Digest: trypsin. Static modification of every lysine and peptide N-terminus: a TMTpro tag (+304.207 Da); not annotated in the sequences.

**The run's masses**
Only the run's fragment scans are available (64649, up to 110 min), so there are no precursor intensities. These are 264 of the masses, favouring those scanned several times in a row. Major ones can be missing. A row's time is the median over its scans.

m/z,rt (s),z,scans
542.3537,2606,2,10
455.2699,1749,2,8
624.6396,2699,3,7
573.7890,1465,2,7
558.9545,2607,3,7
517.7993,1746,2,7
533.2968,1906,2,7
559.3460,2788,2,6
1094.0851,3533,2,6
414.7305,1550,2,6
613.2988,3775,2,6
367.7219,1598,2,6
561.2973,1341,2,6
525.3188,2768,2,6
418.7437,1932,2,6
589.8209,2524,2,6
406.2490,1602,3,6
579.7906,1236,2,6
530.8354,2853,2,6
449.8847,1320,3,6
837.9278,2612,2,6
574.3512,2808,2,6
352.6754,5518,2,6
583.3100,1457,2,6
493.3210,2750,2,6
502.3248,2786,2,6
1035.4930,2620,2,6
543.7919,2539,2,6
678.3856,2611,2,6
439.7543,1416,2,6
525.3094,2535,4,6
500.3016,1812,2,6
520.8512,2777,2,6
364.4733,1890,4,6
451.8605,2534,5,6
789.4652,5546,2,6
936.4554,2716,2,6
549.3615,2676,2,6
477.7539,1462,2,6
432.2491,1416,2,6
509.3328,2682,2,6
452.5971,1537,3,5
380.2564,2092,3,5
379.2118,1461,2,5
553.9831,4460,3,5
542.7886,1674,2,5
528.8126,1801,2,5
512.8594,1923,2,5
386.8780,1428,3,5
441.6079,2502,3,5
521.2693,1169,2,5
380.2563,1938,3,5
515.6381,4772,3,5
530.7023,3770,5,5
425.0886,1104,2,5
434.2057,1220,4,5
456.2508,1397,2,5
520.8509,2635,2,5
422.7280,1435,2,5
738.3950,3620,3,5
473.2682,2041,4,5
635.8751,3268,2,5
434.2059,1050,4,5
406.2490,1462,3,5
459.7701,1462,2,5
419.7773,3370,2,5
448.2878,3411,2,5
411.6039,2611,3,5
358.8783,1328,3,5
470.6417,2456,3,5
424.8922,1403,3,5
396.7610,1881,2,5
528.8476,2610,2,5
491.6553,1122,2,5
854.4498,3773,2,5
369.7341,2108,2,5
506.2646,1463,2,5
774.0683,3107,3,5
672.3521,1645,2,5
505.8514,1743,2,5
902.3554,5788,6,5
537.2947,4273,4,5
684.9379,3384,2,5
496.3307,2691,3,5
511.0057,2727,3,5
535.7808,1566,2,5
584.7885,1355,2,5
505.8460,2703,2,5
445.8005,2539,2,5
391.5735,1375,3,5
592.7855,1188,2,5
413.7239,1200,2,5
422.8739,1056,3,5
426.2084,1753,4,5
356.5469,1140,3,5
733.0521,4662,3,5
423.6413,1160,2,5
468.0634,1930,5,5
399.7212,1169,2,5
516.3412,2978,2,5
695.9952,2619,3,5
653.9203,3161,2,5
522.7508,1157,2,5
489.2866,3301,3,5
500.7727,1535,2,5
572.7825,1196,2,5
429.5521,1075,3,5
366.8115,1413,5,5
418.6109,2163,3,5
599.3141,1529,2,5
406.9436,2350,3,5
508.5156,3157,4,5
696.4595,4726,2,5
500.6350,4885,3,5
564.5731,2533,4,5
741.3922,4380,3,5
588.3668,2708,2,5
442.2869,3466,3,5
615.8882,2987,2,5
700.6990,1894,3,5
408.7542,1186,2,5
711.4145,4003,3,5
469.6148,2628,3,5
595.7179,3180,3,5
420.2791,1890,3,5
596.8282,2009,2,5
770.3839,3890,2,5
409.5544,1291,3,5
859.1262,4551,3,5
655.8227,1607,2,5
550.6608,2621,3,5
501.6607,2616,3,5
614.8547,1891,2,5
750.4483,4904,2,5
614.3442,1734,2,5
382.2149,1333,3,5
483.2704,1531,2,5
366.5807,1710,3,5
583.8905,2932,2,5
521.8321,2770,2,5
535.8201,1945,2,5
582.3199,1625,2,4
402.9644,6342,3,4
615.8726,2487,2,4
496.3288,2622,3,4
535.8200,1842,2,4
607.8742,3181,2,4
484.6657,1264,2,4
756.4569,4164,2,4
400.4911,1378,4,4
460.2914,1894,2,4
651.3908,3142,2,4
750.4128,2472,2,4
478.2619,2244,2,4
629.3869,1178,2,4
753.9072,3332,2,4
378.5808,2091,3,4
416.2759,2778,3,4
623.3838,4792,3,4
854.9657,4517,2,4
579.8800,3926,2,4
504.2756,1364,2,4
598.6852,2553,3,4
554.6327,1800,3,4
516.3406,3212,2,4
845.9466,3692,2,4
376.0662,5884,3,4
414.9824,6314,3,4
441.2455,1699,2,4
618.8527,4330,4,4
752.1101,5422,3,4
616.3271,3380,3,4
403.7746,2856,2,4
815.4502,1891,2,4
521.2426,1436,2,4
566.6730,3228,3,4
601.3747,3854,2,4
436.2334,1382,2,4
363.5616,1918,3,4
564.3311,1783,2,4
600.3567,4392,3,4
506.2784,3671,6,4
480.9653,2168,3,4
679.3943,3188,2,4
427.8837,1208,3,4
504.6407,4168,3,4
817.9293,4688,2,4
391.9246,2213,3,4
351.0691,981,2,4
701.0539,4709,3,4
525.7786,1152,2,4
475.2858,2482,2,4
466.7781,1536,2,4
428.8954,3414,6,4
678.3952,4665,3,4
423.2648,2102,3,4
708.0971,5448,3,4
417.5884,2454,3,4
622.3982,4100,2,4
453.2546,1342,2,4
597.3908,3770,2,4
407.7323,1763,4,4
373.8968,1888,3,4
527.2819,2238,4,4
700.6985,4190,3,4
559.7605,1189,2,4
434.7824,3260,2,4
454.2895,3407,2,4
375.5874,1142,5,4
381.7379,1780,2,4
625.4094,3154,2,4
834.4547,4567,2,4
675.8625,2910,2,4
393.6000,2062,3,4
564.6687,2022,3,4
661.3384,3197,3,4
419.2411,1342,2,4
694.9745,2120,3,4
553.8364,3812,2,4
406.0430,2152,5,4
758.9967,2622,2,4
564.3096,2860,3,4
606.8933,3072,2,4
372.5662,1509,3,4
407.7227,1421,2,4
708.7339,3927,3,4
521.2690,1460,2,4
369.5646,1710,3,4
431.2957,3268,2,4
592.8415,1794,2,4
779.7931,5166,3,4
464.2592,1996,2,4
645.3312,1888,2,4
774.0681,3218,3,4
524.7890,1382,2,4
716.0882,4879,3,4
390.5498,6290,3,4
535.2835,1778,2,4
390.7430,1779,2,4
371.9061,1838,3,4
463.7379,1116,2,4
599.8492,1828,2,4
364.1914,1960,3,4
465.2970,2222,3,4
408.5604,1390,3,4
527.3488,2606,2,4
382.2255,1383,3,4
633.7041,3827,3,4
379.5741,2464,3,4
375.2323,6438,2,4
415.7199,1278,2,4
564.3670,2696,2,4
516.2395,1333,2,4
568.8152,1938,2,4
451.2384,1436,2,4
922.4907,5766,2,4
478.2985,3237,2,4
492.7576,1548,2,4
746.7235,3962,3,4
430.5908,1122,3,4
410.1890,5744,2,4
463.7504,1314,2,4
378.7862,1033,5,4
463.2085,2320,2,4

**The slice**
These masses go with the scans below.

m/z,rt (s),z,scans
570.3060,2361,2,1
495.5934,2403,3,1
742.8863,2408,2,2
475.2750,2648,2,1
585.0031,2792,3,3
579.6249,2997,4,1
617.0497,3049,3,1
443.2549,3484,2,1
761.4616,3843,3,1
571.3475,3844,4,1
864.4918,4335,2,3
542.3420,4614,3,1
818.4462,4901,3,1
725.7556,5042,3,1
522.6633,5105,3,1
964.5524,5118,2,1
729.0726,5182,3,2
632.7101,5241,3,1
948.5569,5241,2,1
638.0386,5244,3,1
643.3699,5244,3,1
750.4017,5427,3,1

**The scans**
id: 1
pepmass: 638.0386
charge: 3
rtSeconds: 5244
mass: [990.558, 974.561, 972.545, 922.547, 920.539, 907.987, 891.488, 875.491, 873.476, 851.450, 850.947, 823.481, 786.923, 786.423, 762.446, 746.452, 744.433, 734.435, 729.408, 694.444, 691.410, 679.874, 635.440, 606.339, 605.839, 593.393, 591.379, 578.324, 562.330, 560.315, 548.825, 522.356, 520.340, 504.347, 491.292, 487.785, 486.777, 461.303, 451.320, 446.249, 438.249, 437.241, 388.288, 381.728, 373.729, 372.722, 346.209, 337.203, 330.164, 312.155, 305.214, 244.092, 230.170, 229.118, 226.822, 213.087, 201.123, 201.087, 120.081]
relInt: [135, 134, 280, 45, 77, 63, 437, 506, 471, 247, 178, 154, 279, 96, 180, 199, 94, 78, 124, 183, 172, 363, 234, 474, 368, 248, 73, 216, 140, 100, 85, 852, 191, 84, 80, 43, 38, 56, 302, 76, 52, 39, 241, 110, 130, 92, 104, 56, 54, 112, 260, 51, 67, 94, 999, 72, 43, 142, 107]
Top candidate: W(ox)ALAEVVETAKA
Assignment confidence: 45%
Peak identities:
mz,ion
305.21,intact tag
312.16,int. VET-H2O
330.16,int. VET
504.35,y2-H2O
522.36,y2
560.32,b2-H2O
578.32,b2
593.39,y3
691.41,b3
694.44,y4
734.44,int. ETAK
744.43,b4-H2O
762.45,b4
823.48,y5
873.48,b5-H2O
891.49,b5
922.55,y6
972.55,b6-H2O
990.56,b6

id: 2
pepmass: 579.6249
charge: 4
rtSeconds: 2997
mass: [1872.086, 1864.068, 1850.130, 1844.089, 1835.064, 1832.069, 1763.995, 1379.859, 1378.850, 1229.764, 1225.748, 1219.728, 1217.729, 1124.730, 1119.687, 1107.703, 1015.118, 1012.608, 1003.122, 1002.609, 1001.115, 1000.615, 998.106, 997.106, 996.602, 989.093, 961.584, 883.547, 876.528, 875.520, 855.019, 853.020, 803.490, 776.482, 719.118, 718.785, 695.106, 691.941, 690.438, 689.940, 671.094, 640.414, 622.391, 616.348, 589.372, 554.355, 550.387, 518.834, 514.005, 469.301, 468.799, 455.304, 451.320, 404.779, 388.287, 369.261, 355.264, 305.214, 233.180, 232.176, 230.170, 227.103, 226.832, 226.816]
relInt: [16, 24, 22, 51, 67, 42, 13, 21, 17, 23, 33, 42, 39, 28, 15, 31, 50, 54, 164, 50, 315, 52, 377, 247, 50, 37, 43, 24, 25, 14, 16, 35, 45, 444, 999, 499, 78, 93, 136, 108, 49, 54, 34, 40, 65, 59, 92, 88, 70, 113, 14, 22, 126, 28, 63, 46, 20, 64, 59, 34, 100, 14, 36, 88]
Top candidate: KAEVAKPEVK
Assignment confidence: 99%
Peak identities:
mz,ion
305.21,intact tag
369.26,b1(2+)
404.78,b2(2+)
451.32,y1
469.30,b3(2+)
514.01,b6(3+)
518.83,b4(2+)
550.39,y2
554.36,b5(2+)
589.37,b8(3+)
622.39,b9(3+)
640.41,y6(2+)
689.94,y7(2+)
690.44,y7(2+) isotope
776.48,y4
883.55,b8(2+)
1107.70,b5

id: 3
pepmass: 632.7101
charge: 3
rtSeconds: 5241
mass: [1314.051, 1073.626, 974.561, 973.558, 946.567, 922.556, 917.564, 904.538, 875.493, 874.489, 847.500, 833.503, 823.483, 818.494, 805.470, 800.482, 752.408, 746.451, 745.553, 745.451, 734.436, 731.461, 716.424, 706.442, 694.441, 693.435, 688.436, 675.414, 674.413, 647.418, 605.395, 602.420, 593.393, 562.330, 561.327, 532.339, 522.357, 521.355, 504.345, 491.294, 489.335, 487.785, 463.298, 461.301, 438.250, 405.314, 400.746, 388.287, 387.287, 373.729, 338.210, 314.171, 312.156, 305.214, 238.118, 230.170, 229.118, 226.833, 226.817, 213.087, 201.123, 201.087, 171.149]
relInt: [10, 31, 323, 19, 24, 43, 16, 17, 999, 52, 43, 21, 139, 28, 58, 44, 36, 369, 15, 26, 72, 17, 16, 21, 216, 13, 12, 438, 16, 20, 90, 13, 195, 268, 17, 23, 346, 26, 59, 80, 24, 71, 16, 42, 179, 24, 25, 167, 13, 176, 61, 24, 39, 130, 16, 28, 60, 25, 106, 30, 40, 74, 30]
Top candidate: WALAEVVETAKA
Assignment confidence: 99%
Peak identities:
mz,ion
201.09,int. AE
201.12,int. EV-CO
229.12,int. EV
305.21,intact tag
314.17,int. LAE
463.30,a1
491.29,b1
504.35,y2-H2O
522.36,y2
562.33,b2
593.39,y3
605.40,int. TAK
647.42,a3
675.41,b3
694.44,y4
734.44,int. ETAK
746.45,b4
805.47,y5-H2O
823.48,y5
847.50,a5
875.49,b5
904.54,y6-H2O
922.56,y6
946.57,a6
974.56,b6
1073.63,b7
Probably mixed in: IALESVLLGDKE, 3+, precursor 632.38. Ions: b2 489.34, b3 602.42, b4 731.46, y4 752.41, b5 818.49, b6 917.56

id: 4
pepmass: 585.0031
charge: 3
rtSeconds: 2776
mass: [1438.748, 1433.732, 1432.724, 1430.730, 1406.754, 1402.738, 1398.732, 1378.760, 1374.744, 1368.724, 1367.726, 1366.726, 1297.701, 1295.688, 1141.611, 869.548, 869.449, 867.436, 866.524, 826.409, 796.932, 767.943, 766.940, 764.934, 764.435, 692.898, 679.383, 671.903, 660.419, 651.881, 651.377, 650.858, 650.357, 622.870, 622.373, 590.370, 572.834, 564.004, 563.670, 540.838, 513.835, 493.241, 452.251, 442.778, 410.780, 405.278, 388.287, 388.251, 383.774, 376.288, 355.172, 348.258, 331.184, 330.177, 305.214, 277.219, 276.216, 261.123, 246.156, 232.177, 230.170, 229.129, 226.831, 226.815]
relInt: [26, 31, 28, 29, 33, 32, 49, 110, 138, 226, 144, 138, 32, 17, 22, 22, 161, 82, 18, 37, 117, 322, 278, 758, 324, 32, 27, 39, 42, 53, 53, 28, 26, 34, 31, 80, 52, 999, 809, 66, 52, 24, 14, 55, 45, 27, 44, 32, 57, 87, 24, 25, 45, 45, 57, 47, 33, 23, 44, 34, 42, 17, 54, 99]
Top candidate: M(ox)KPYVYTAR
Assignment confidence: 90%
Peak identities:
mz,ion
229.13,y2-NH3
246.16,y2
305.21,intact tag
330.18,y3-NH3
442.78,b2(2+)
452.25,b1
493.24,y4-NH3
563.67,precursor-CH4SO(3+)
564.00,precursor-CH4SO(3+) isotope
572.83,b4(2+)
622.37,b5(2+)
622.87,b5(2+) isotope
651.38,y8(2+)
651.88,y8(2+) isotope
869.45,y7

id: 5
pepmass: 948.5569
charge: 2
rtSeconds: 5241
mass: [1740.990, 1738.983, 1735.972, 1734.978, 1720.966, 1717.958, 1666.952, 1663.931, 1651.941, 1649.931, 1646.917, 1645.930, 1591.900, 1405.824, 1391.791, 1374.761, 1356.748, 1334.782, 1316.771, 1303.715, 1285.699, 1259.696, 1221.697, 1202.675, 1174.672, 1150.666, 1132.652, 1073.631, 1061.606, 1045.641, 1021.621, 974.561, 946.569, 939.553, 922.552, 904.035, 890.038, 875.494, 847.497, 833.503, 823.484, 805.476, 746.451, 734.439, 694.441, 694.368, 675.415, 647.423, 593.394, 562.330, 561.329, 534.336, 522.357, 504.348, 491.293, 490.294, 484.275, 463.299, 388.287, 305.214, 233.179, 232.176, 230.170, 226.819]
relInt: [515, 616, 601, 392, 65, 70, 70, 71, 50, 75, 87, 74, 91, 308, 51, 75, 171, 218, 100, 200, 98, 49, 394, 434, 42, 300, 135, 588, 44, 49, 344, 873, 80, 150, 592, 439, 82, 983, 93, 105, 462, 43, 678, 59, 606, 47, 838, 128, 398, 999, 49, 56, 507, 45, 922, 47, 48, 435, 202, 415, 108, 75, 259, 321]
Same neutral mass as scan 3, in a different charge state and at about the same time. The peaks in common include scan 3's b5, b6, b7, y2, y3, y4, y5 and y6.
Top candidate: WALAEVVETAKA
Assignment confidence: 99%
Peak identities:
mz,ion
305.21,intact tag
463.30,a1
491.29,b1
504.35,y2-H2O
522.36,y2
534.34,a2
562.33,b2
593.39,y3
647.42,a3
675.42,b3
694.44,y4
734.44,int. ETAK
746.45,b4
805.48,y5-H2O
823.48,y5
847.50,a5
875.49,b5
904.04,b11(2+)
922.55,y6
939.55,precursor-H2O(2+)
946.57,a6
974.56,b6
1021.62,y7
1045.64,a7
1073.63,b7
1132.65,y8-H2O
1150.67,y8
1174.67,a8
1202.68,b8
1221.70,y9
1285.70,b9-H2O
1303.72,b9
1316.77,y10-H2O
1334.78,y10
1356.75,b10-H2O
1374.76,b10
1405.82,y11

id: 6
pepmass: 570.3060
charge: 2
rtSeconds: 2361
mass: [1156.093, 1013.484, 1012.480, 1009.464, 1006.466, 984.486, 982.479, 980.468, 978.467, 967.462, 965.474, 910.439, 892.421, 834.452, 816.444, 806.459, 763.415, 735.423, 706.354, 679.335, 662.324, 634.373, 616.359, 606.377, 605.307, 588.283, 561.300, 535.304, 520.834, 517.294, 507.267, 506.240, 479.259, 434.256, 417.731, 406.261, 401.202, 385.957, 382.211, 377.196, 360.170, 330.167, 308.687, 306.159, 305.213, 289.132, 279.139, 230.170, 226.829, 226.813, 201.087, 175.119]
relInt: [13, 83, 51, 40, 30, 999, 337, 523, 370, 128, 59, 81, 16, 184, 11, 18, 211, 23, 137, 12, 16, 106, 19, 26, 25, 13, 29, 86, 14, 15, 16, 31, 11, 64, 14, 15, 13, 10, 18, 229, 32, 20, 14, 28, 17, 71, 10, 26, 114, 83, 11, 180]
Top candidate: ETVEAMR
Assignment confidence: 99%
Peak identities:
mz,ion
175.12,y1
289.13,y2-NH3
305.21,intact tag
306.16,y2
330.17,int. TVE
360.17,y3-NH3
377.20,y3
401.20,int. TVEA
406.26,a1
434.26,b1
506.24,y4
517.29,b2-H2O
535.30,b2
561.30,precursor-H2O(2+)
588.28,y5-NH3
605.31,y5
606.38,a3
616.36,b3-H2O
634.37,b3
706.35,y6
735.42,a4
763.42,b4
806.46,a5
816.44,b5-H2O
834.45,b5

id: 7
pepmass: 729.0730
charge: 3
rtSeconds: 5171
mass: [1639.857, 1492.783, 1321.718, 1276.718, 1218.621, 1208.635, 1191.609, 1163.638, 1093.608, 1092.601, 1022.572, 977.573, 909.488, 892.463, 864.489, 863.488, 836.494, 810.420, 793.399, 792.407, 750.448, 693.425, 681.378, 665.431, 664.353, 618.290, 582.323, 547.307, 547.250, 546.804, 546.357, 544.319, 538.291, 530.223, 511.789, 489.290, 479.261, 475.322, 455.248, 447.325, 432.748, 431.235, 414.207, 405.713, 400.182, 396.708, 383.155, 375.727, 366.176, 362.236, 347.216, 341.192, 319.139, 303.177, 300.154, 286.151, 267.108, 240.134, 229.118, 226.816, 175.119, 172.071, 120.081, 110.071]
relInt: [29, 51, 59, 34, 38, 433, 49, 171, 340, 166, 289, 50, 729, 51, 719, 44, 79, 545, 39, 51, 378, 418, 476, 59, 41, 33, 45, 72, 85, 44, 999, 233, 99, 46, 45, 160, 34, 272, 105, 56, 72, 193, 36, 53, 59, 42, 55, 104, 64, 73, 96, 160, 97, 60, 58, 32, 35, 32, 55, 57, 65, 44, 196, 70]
Top candidate: GIAFGNIDAIVEHIQQR
Assignment confidence: 99%
Peak identities:
mz,ion
110.07,imm H
120.08,imm F
172.07,int. GN
175.12,y1
229.12,int. ID
267.11,int. EH
286.15,y2-NH3
300.15,int. IDA
303.18,y2
319.14,int. FGN
341.19,y5(2+)
362.24,b1
366.18,int. VEH
396.71,y6-H2O(2+)
400.18,int. GNID
405.71,y6(2+)
414.21,y3-NH3
431.24,y3
447.33,a2
455.25,y7(2+)
475.32,b2
479.26,int. IVEH
511.79,y8(2+)
544.32,y4
546.36,b3
547.31,y9(2+)
664.35,y5-NH3
665.43,a4
681.38,y5
693.43,b4
750.45,b5
792.41,y6-H2O
793.40,y6-NH3
810.42,y6
836.49,a6
864.49,b6
892.46,y7-NH3
909.49,y7
977.57,b7
1022.57,y8
1092.60,b8
1093.61,y9
1163.64,b9
1191.61,y10-NH3
1208.64,y10
1276.72,b10
1321.72,y11
1492.78,y13
1639.86,y14

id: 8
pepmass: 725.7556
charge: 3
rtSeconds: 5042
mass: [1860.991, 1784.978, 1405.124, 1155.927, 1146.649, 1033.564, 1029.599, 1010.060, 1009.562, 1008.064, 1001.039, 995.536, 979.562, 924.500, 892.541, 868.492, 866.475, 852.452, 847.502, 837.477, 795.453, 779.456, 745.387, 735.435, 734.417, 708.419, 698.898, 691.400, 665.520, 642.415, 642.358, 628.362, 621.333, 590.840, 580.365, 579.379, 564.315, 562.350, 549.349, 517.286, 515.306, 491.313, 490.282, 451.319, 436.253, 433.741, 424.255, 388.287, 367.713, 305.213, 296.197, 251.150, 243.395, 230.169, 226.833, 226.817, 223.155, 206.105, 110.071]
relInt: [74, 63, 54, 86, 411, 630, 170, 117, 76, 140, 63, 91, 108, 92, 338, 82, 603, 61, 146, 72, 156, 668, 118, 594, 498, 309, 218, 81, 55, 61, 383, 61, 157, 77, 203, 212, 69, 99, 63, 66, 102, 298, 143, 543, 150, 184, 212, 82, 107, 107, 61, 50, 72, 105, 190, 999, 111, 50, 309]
Top candidate: MQGLIADLHLAQEK
Assignment confidence: 99%
Peak identities:
mz,ion
110.07,imm H
223.16,int. LH-CO
251.15,int. LH
305.21,intact tag
436.25,b1
451.32,y1
515.31,y6(2+)
562.35,y2-H2O
564.32,b2
580.37,y2
621.33,b3
642.36,b9(2+)
698.90,b10(2+)
708.42,y3
734.42,b4
779.46,y4
847.50,b5
892.54,y5
1029.60,y6
1033.56,b7
1146.65,b8
Probably mixed in: SVPFMLVTAESEQK, 3+, precursor 725.40. Ions: b2 491.31, y2 579.38, b4 735.44, y4 795.45, b5 866.48, y5 924.50, b6 979.56, y6 995.54

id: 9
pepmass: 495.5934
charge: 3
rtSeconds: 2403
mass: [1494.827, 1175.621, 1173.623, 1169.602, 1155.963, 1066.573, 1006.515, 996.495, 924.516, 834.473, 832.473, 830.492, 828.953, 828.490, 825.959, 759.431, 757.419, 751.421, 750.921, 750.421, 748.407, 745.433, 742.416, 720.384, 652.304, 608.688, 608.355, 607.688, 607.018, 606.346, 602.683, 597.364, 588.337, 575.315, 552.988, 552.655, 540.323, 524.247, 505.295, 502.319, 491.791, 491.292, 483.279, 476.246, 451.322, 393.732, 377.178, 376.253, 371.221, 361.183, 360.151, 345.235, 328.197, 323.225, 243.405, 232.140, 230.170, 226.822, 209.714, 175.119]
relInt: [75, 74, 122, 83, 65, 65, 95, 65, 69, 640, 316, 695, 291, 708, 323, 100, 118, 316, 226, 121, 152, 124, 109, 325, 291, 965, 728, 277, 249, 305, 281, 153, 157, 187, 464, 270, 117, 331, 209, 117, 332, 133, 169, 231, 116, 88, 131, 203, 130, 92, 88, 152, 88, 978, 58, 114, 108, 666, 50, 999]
Top candidate: AETNIQYEGR
Assignment confidence: 99%
Peak identities:
mz,ion
175.12,y1
232.14,y2
361.18,y3
376.25,b1
505.30,b2
524.25,y4
606.35,b3
652.30,y5
720.38,b4

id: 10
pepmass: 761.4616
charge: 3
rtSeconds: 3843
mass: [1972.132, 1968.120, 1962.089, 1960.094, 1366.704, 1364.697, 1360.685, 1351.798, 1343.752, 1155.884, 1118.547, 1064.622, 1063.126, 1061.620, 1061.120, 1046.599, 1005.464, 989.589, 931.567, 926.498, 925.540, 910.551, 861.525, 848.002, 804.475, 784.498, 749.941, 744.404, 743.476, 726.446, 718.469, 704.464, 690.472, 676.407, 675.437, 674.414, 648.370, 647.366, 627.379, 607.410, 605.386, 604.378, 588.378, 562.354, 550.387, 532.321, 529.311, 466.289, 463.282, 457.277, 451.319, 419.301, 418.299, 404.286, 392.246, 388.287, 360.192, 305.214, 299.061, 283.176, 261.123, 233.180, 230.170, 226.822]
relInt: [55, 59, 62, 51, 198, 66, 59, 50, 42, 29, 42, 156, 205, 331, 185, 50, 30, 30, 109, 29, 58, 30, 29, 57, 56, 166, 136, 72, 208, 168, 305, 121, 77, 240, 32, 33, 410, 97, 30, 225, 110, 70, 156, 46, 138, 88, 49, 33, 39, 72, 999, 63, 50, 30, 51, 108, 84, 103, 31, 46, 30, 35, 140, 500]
Top candidate: SAVLEKDFPVHK
Assignment confidence: 99%
Peak identities:
mz,ion
305.21,intact tag
392.25,b1
451.32,y1
463.28,b2
466.29,y5(2+)
562.35,b3
588.38,y2
675.44,b4
676.41,b7(2+)
749.94,b8(2+)
784.50,y4
804.48,b5
848.00,b10(2+)
910.55,y10(2+)
931.57,y5
1046.60,y6
1351.80,b7

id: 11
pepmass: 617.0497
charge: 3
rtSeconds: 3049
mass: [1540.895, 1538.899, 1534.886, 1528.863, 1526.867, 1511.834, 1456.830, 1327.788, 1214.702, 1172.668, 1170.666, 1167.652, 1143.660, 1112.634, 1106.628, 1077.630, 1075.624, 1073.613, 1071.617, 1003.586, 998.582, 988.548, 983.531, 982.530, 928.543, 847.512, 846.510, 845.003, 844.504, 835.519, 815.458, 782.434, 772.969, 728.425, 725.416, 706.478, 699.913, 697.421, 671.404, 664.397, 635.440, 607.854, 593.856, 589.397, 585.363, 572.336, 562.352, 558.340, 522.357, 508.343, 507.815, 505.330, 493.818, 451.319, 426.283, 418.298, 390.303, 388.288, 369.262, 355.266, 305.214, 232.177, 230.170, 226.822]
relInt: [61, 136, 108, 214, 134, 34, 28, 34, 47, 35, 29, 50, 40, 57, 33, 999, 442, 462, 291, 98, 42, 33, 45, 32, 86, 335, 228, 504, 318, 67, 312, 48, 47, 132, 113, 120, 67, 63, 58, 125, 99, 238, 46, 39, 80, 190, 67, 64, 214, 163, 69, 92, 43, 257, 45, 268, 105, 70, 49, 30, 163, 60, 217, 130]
Top candidate: KNYEAIAK
Assignment confidence: 99%
Peak identities:
mz,ion
305.21,intact tag
369.26,b1(2+)
426.28,b2(2+)
451.32,y1
505.33,y2-NH3
507.82,b3(2+)
522.36,y2
572.34,b4(2+)
607.85,b5(2+)
635.44,y3
664.40,b6(2+)
699.91,b7(2+)
706.48,y4
835.52,y5
998.58,y6
1112.63,y7
1143.66,b4
1214.70,b5
1327.79,b6

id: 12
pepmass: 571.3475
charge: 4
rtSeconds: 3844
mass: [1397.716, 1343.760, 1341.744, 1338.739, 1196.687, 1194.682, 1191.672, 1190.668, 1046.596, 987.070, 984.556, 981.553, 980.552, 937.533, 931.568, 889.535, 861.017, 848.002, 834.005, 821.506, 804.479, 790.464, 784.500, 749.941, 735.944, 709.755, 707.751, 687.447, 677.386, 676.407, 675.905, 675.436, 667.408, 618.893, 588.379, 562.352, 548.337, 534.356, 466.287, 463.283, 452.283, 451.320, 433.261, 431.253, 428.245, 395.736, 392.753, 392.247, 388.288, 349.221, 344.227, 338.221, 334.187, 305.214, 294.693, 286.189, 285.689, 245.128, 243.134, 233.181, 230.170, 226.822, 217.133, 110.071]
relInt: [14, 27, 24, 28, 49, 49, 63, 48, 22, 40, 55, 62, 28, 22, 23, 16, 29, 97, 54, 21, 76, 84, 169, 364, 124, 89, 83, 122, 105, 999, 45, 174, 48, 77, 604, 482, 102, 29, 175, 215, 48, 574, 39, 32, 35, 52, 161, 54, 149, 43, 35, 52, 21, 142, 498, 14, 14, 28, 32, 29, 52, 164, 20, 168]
The same neutral mass as scan 10, in a different charge state and at about the same time. Recurring here: scan 10's b8(2+), b10(2+), y1, y2, y4, y5, y5(2+) and y6.
Top candidate: SAVLEKDFPVHK
Assignment confidence: 99%
Peak identities:
mz,ion
110.07,imm H
217.13,int. FP-CO
243.13,int. LE
245.13,int. FP
294.69,y2(2+)
305.21,intact tag
334.19,int. PVH
344.23,y3(2+)
392.25,b1
392.75,y4(2+)
451.32,y1
463.28,b2
466.29,y5(2+)
534.36,a3
548.34,int. KD
562.35,b3
588.38,y2
618.89,b6(2+)
667.41,b7-H2O(2+)
675.44,b4
676.41,b7(2+)
687.45,y3
749.94,b8(2+)
784.50,y4
790.46,int. LEKD
804.48,b5
848.00,b10(2+)
861.02,y9(2+)
931.57,y5
1046.60,y6

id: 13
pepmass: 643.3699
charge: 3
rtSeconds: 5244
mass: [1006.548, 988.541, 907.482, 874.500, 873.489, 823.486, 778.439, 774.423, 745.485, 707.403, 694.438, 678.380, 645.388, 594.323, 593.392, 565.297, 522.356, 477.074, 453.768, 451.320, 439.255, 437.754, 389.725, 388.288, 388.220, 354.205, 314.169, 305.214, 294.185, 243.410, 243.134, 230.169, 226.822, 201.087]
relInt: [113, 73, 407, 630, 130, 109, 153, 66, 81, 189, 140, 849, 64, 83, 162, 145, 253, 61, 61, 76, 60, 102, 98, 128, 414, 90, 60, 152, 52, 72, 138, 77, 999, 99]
Relative to scan 3, this peptide measures about 31.98 Da heavier. Shared peaks include that scan's y2, y3, y4 and y5. Shifted by that mass: that scan's b2 to 594.32, b3 to 707.40, b4 to 778.44, b5 to 907.48, b6 to 1006.55.
Top candidate: W(diox)ALAEVVETAKA
Assignment confidence: 90%
Peak identities:
mz,ion
305.21,intact tag
314.17,int. LAE
522.36,y2
593.39,y3
594.32,b2
694.44,y4
707.40,b3
778.44,b4
823.49,y5
907.48,b5
988.54,b6-H2O
1006.55,b6

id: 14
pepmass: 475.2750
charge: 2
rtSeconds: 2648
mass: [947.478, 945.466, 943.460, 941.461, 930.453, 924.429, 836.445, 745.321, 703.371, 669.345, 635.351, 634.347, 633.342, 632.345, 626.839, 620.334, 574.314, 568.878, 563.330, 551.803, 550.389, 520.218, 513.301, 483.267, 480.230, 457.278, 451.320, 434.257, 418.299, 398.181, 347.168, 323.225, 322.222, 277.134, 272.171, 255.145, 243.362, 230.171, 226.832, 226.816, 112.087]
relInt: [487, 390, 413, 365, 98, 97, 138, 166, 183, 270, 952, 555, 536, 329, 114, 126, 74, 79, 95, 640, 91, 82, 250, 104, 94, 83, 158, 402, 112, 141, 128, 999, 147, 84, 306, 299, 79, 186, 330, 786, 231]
Top candidate: no confident match

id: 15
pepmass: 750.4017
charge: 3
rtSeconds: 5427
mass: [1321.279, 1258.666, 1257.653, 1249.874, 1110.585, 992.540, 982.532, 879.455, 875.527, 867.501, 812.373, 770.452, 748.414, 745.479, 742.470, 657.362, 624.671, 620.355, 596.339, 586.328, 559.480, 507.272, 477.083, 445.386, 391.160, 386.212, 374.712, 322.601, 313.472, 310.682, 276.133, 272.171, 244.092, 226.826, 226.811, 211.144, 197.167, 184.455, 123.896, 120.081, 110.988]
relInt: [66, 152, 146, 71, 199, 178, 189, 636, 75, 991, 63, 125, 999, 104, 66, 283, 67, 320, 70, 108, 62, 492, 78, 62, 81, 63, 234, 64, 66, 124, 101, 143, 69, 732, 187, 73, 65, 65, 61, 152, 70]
Top candidate: SDIQMIFQDPLASLNPR
Assignment confidence: 99%
Peak identities:
mz,ion
120.08,imm F
211.14,int. PL
244.09,int. QD
272.17,y2
276.13,int. FQ
386.21,y3
391.16,int. FQD
507.27,b2
586.33,y5
596.34,int. PLASLN
620.36,b3
657.36,y6
748.41,b4
770.45,y7
867.50,y8
879.46,b5
982.53,y9
992.54,b6
1110.59,y10
1257.65,y11
1258.67,y11 isotope

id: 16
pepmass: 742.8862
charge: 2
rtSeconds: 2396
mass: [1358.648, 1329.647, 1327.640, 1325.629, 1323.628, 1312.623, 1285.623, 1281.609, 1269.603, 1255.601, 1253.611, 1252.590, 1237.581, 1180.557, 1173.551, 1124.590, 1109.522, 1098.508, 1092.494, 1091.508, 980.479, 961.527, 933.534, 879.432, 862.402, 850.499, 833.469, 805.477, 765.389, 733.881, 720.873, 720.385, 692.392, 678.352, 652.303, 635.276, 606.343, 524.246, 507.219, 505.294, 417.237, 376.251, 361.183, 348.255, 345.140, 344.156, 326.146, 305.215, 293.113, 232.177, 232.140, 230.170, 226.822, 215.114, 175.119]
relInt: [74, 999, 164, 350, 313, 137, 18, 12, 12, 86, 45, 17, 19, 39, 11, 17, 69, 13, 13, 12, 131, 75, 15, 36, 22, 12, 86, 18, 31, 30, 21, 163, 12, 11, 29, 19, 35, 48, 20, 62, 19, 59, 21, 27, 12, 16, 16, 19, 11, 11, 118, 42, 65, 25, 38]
The same neutral mass as scan 9, at another charge and at about the same time. The peaks in common include that scan's b2, b3, b4, y1, y2, y3, y4 and y5.
Top candidate: AETNIQYEGR
Assignment confidence: 99%
Peak identities:
mz,ion
175.12,y1
215.11,y2-NH3
232.14,y2
305.22,intact tag
344.16,y3-NH3
345.14,int. ETN
348.26,a1
361.18,y3
376.25,b1
505.29,b2
507.22,y4-NH3
524.25,y4
606.34,b3
635.28,y5-NH3
652.30,y5
692.39,a4
720.39,b4
733.88,precursor-H2O(2+)
765.39,y6
805.48,a5
833.47,b5
862.40,y7-NH3
879.43,y7
933.53,a6
961.53,b6
980.48,y8
1091.51,y9-H2O
1092.49,y9-NH3
1109.52,y9
1124.59,b7

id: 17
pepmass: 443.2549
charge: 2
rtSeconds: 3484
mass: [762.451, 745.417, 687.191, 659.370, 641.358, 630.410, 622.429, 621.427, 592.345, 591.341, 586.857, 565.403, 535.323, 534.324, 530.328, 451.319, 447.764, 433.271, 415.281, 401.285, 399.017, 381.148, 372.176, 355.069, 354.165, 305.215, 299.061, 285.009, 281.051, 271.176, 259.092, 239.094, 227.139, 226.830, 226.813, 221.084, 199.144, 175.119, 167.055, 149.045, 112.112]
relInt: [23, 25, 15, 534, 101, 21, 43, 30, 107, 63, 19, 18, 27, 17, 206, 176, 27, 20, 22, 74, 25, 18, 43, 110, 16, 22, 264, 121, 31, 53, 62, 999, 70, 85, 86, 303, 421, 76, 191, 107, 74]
Top candidate: no confident match

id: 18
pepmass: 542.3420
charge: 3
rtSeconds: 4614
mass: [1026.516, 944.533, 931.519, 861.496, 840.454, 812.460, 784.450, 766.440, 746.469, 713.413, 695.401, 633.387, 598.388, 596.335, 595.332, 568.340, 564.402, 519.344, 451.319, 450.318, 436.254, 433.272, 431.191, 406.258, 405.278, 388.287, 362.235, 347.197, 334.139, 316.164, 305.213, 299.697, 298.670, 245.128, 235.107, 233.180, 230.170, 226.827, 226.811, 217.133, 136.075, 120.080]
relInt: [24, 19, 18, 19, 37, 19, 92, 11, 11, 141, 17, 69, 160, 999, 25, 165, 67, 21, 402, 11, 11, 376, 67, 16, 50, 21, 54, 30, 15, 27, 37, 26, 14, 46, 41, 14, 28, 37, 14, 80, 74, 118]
Top candidate: TLNLDTVIK
Assignment confidence: 99%
Peak identities:
mz,ion
305.21,intact tag
406.26,b1
451.32,y1
519.34,b2
564.40,y2
633.39,b3
746.47,b4
861.50,b5
944.53,b6-H2O
Probably mixed in: GAYPFADFK, 3+, precursor 541.97. Ions: b2 433.27, b3 596.34, y2 598.39, y3 713.41, y4 784.45, b5 840.45, y5 931.52, b7 1026.52

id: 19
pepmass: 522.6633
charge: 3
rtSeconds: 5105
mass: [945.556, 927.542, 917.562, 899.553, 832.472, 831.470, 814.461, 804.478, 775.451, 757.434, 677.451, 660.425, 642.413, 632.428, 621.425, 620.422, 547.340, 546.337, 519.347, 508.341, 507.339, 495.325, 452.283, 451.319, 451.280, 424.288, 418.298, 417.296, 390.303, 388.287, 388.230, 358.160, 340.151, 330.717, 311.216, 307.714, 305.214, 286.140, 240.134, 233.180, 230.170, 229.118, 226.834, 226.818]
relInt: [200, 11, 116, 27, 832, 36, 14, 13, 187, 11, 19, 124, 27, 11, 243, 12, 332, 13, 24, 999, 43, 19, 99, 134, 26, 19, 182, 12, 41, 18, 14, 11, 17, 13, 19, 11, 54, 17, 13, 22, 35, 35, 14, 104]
Top candidate: LELDGLLGK
Assignment confidence: 50%
Could also be: LELDGILGK 50%
Mass alone cannot separate the I and L versions.
Peak identities under the best match:
mz,ion
229.12,int. LD
286.14,int. LDG
305.21,intact tag
311.22,y3(2+)
340.15,int. ELD-H2O
358.16,int. ELD
390.30,a1
418.30,b1
451.32,y1
508.34,y2
519.35,a2
547.34,b2
621.43,y3
632.43,a3
642.41,b3-H2O
660.43,b3
757.43,b4-H2O
775.45,b4
804.48,a5
814.46,b5-H2O
832.47,b5
917.56,a6
927.54,b6-H2O
945.56,b6

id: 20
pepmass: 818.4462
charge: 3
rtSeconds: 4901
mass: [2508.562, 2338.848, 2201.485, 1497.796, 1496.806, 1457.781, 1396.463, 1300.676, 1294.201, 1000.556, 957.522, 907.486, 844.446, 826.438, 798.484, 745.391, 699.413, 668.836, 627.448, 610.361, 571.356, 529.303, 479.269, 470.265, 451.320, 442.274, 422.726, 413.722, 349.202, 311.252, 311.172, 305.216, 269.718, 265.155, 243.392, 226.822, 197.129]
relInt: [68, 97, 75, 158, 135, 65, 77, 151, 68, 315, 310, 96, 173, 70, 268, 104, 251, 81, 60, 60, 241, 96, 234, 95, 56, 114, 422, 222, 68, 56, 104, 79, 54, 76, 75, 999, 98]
Top candidate: HSVSELPVNWW(ox)VQPSVIR
Assignment confidence: 75%
Peak identities:
mz,ion
197.13,int. PV
265.16,b2(2+)
305.22,intact tag
311.17,int. PVN
349.20,b4-H2O(2+)
413.72,b5-H2O(2+)
422.73,b5(2+)
442.27,b1
470.27,b6-H2O(2+)
479.27,b6(2+)
529.30,b2
571.36,y5
610.36,b3-H2O
699.41,y6
798.48,y7
826.44,b5-H2O
844.45,b5
957.52,b6
1000.56,y8
1300.68,y10
1496.81,y12

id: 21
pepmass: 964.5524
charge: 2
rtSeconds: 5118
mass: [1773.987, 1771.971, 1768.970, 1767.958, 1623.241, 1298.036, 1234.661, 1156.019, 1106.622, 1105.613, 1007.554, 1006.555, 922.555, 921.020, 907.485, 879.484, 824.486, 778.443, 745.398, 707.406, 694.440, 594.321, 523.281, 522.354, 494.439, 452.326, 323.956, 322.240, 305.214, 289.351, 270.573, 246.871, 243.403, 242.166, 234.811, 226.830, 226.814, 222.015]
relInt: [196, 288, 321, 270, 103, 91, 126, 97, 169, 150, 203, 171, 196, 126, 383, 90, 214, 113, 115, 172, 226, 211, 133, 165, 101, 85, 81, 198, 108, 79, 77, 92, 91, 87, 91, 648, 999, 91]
The same neutral mass as scan 13, at another charge, but 2 min earlier. Recurring here: scan 13's b2, b3, b4, b5, b6, y2 and y4.
Top candidate: W(diox)ALAEVVETAKA
Assignment confidence: 90%
Peak identities:
mz,ion
305.21,intact tag
522.35,y2
523.28,b1
594.32,b2
694.44,y4
707.41,b3
778.44,b4
879.48,a5
907.49,b5
922.56,y6
1006.56,b6
1007.55,b6 isotope
1105.61,b7
1106.62,b7 isotope
1234.66,b8

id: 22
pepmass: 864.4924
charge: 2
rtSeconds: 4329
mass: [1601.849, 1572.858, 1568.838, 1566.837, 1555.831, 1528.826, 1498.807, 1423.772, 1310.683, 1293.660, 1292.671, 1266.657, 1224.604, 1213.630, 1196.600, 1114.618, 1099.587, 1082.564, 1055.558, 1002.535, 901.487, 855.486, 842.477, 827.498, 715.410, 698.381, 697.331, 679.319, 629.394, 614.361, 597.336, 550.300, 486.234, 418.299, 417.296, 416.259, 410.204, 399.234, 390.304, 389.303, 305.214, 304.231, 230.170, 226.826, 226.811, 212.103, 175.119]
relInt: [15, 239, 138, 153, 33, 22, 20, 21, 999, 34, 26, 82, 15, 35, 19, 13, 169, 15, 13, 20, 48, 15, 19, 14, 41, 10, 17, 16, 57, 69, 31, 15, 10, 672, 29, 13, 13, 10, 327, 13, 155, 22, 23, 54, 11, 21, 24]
Top candidate: IPNPTWTPTAGIR
Assignment confidence: 99%
Peak identities:
mz,ion
175.12,y1
212.10,int. PN
305.21,intact tag
390.30,a1
399.23,y4-NH3
410.20,int. PNPT
416.26,y4
418.30,b1
486.23,int. PTWT
550.30,y10(2+)
597.34,y6-NH3
614.36,y6
629.39,b3
697.33,int. PNPTWT
698.38,y7-NH3
715.41,y7
827.50,b5
855.49,precursor-H2O(2+)
901.49,y8
1002.54,y9
1082.56,y10-NH3
1099.59,y10
1114.62,b7
1196.60,y11-NH3
1213.63,y11
1292.67,y12-H2O
1293.66,y12-NH3
1310.68,y12

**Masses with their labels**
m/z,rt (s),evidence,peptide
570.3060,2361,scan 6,ETVEAMR
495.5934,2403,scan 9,AETNIQYEGR
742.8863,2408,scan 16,AETNIQYEGR
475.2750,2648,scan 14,unlabelled
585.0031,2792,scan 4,M(ox)KPYVYTAR
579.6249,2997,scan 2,KAEVAKPEVK
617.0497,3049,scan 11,KNYEAIAK
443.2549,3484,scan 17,unlabelled
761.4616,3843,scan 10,SAVLEKDFPVHK
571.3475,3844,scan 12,SAVLEKDFPVHK
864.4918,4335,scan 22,IPNPTWTPTAGIR
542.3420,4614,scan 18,TLNLDTVIK
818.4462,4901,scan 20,HSVSELPVNWW(ox)VQPSVIR (uncertain)
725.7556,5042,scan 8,MQGLIADLHLAQEK
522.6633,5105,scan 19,LELDGLLGK (I or L uncertain)
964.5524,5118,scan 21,W(diox)ALAEVVETAKA
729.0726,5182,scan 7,GIAFGNIDAIVEHIQQR
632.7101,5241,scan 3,WALAEVVETAKA
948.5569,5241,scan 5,WALAEVVETAKA
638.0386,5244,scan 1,W(ox)ALAEVVETAKA (only a guess)
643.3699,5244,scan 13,W(diox)ALAEVVETAKA
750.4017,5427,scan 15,SDIQMIFQDPLASLNPR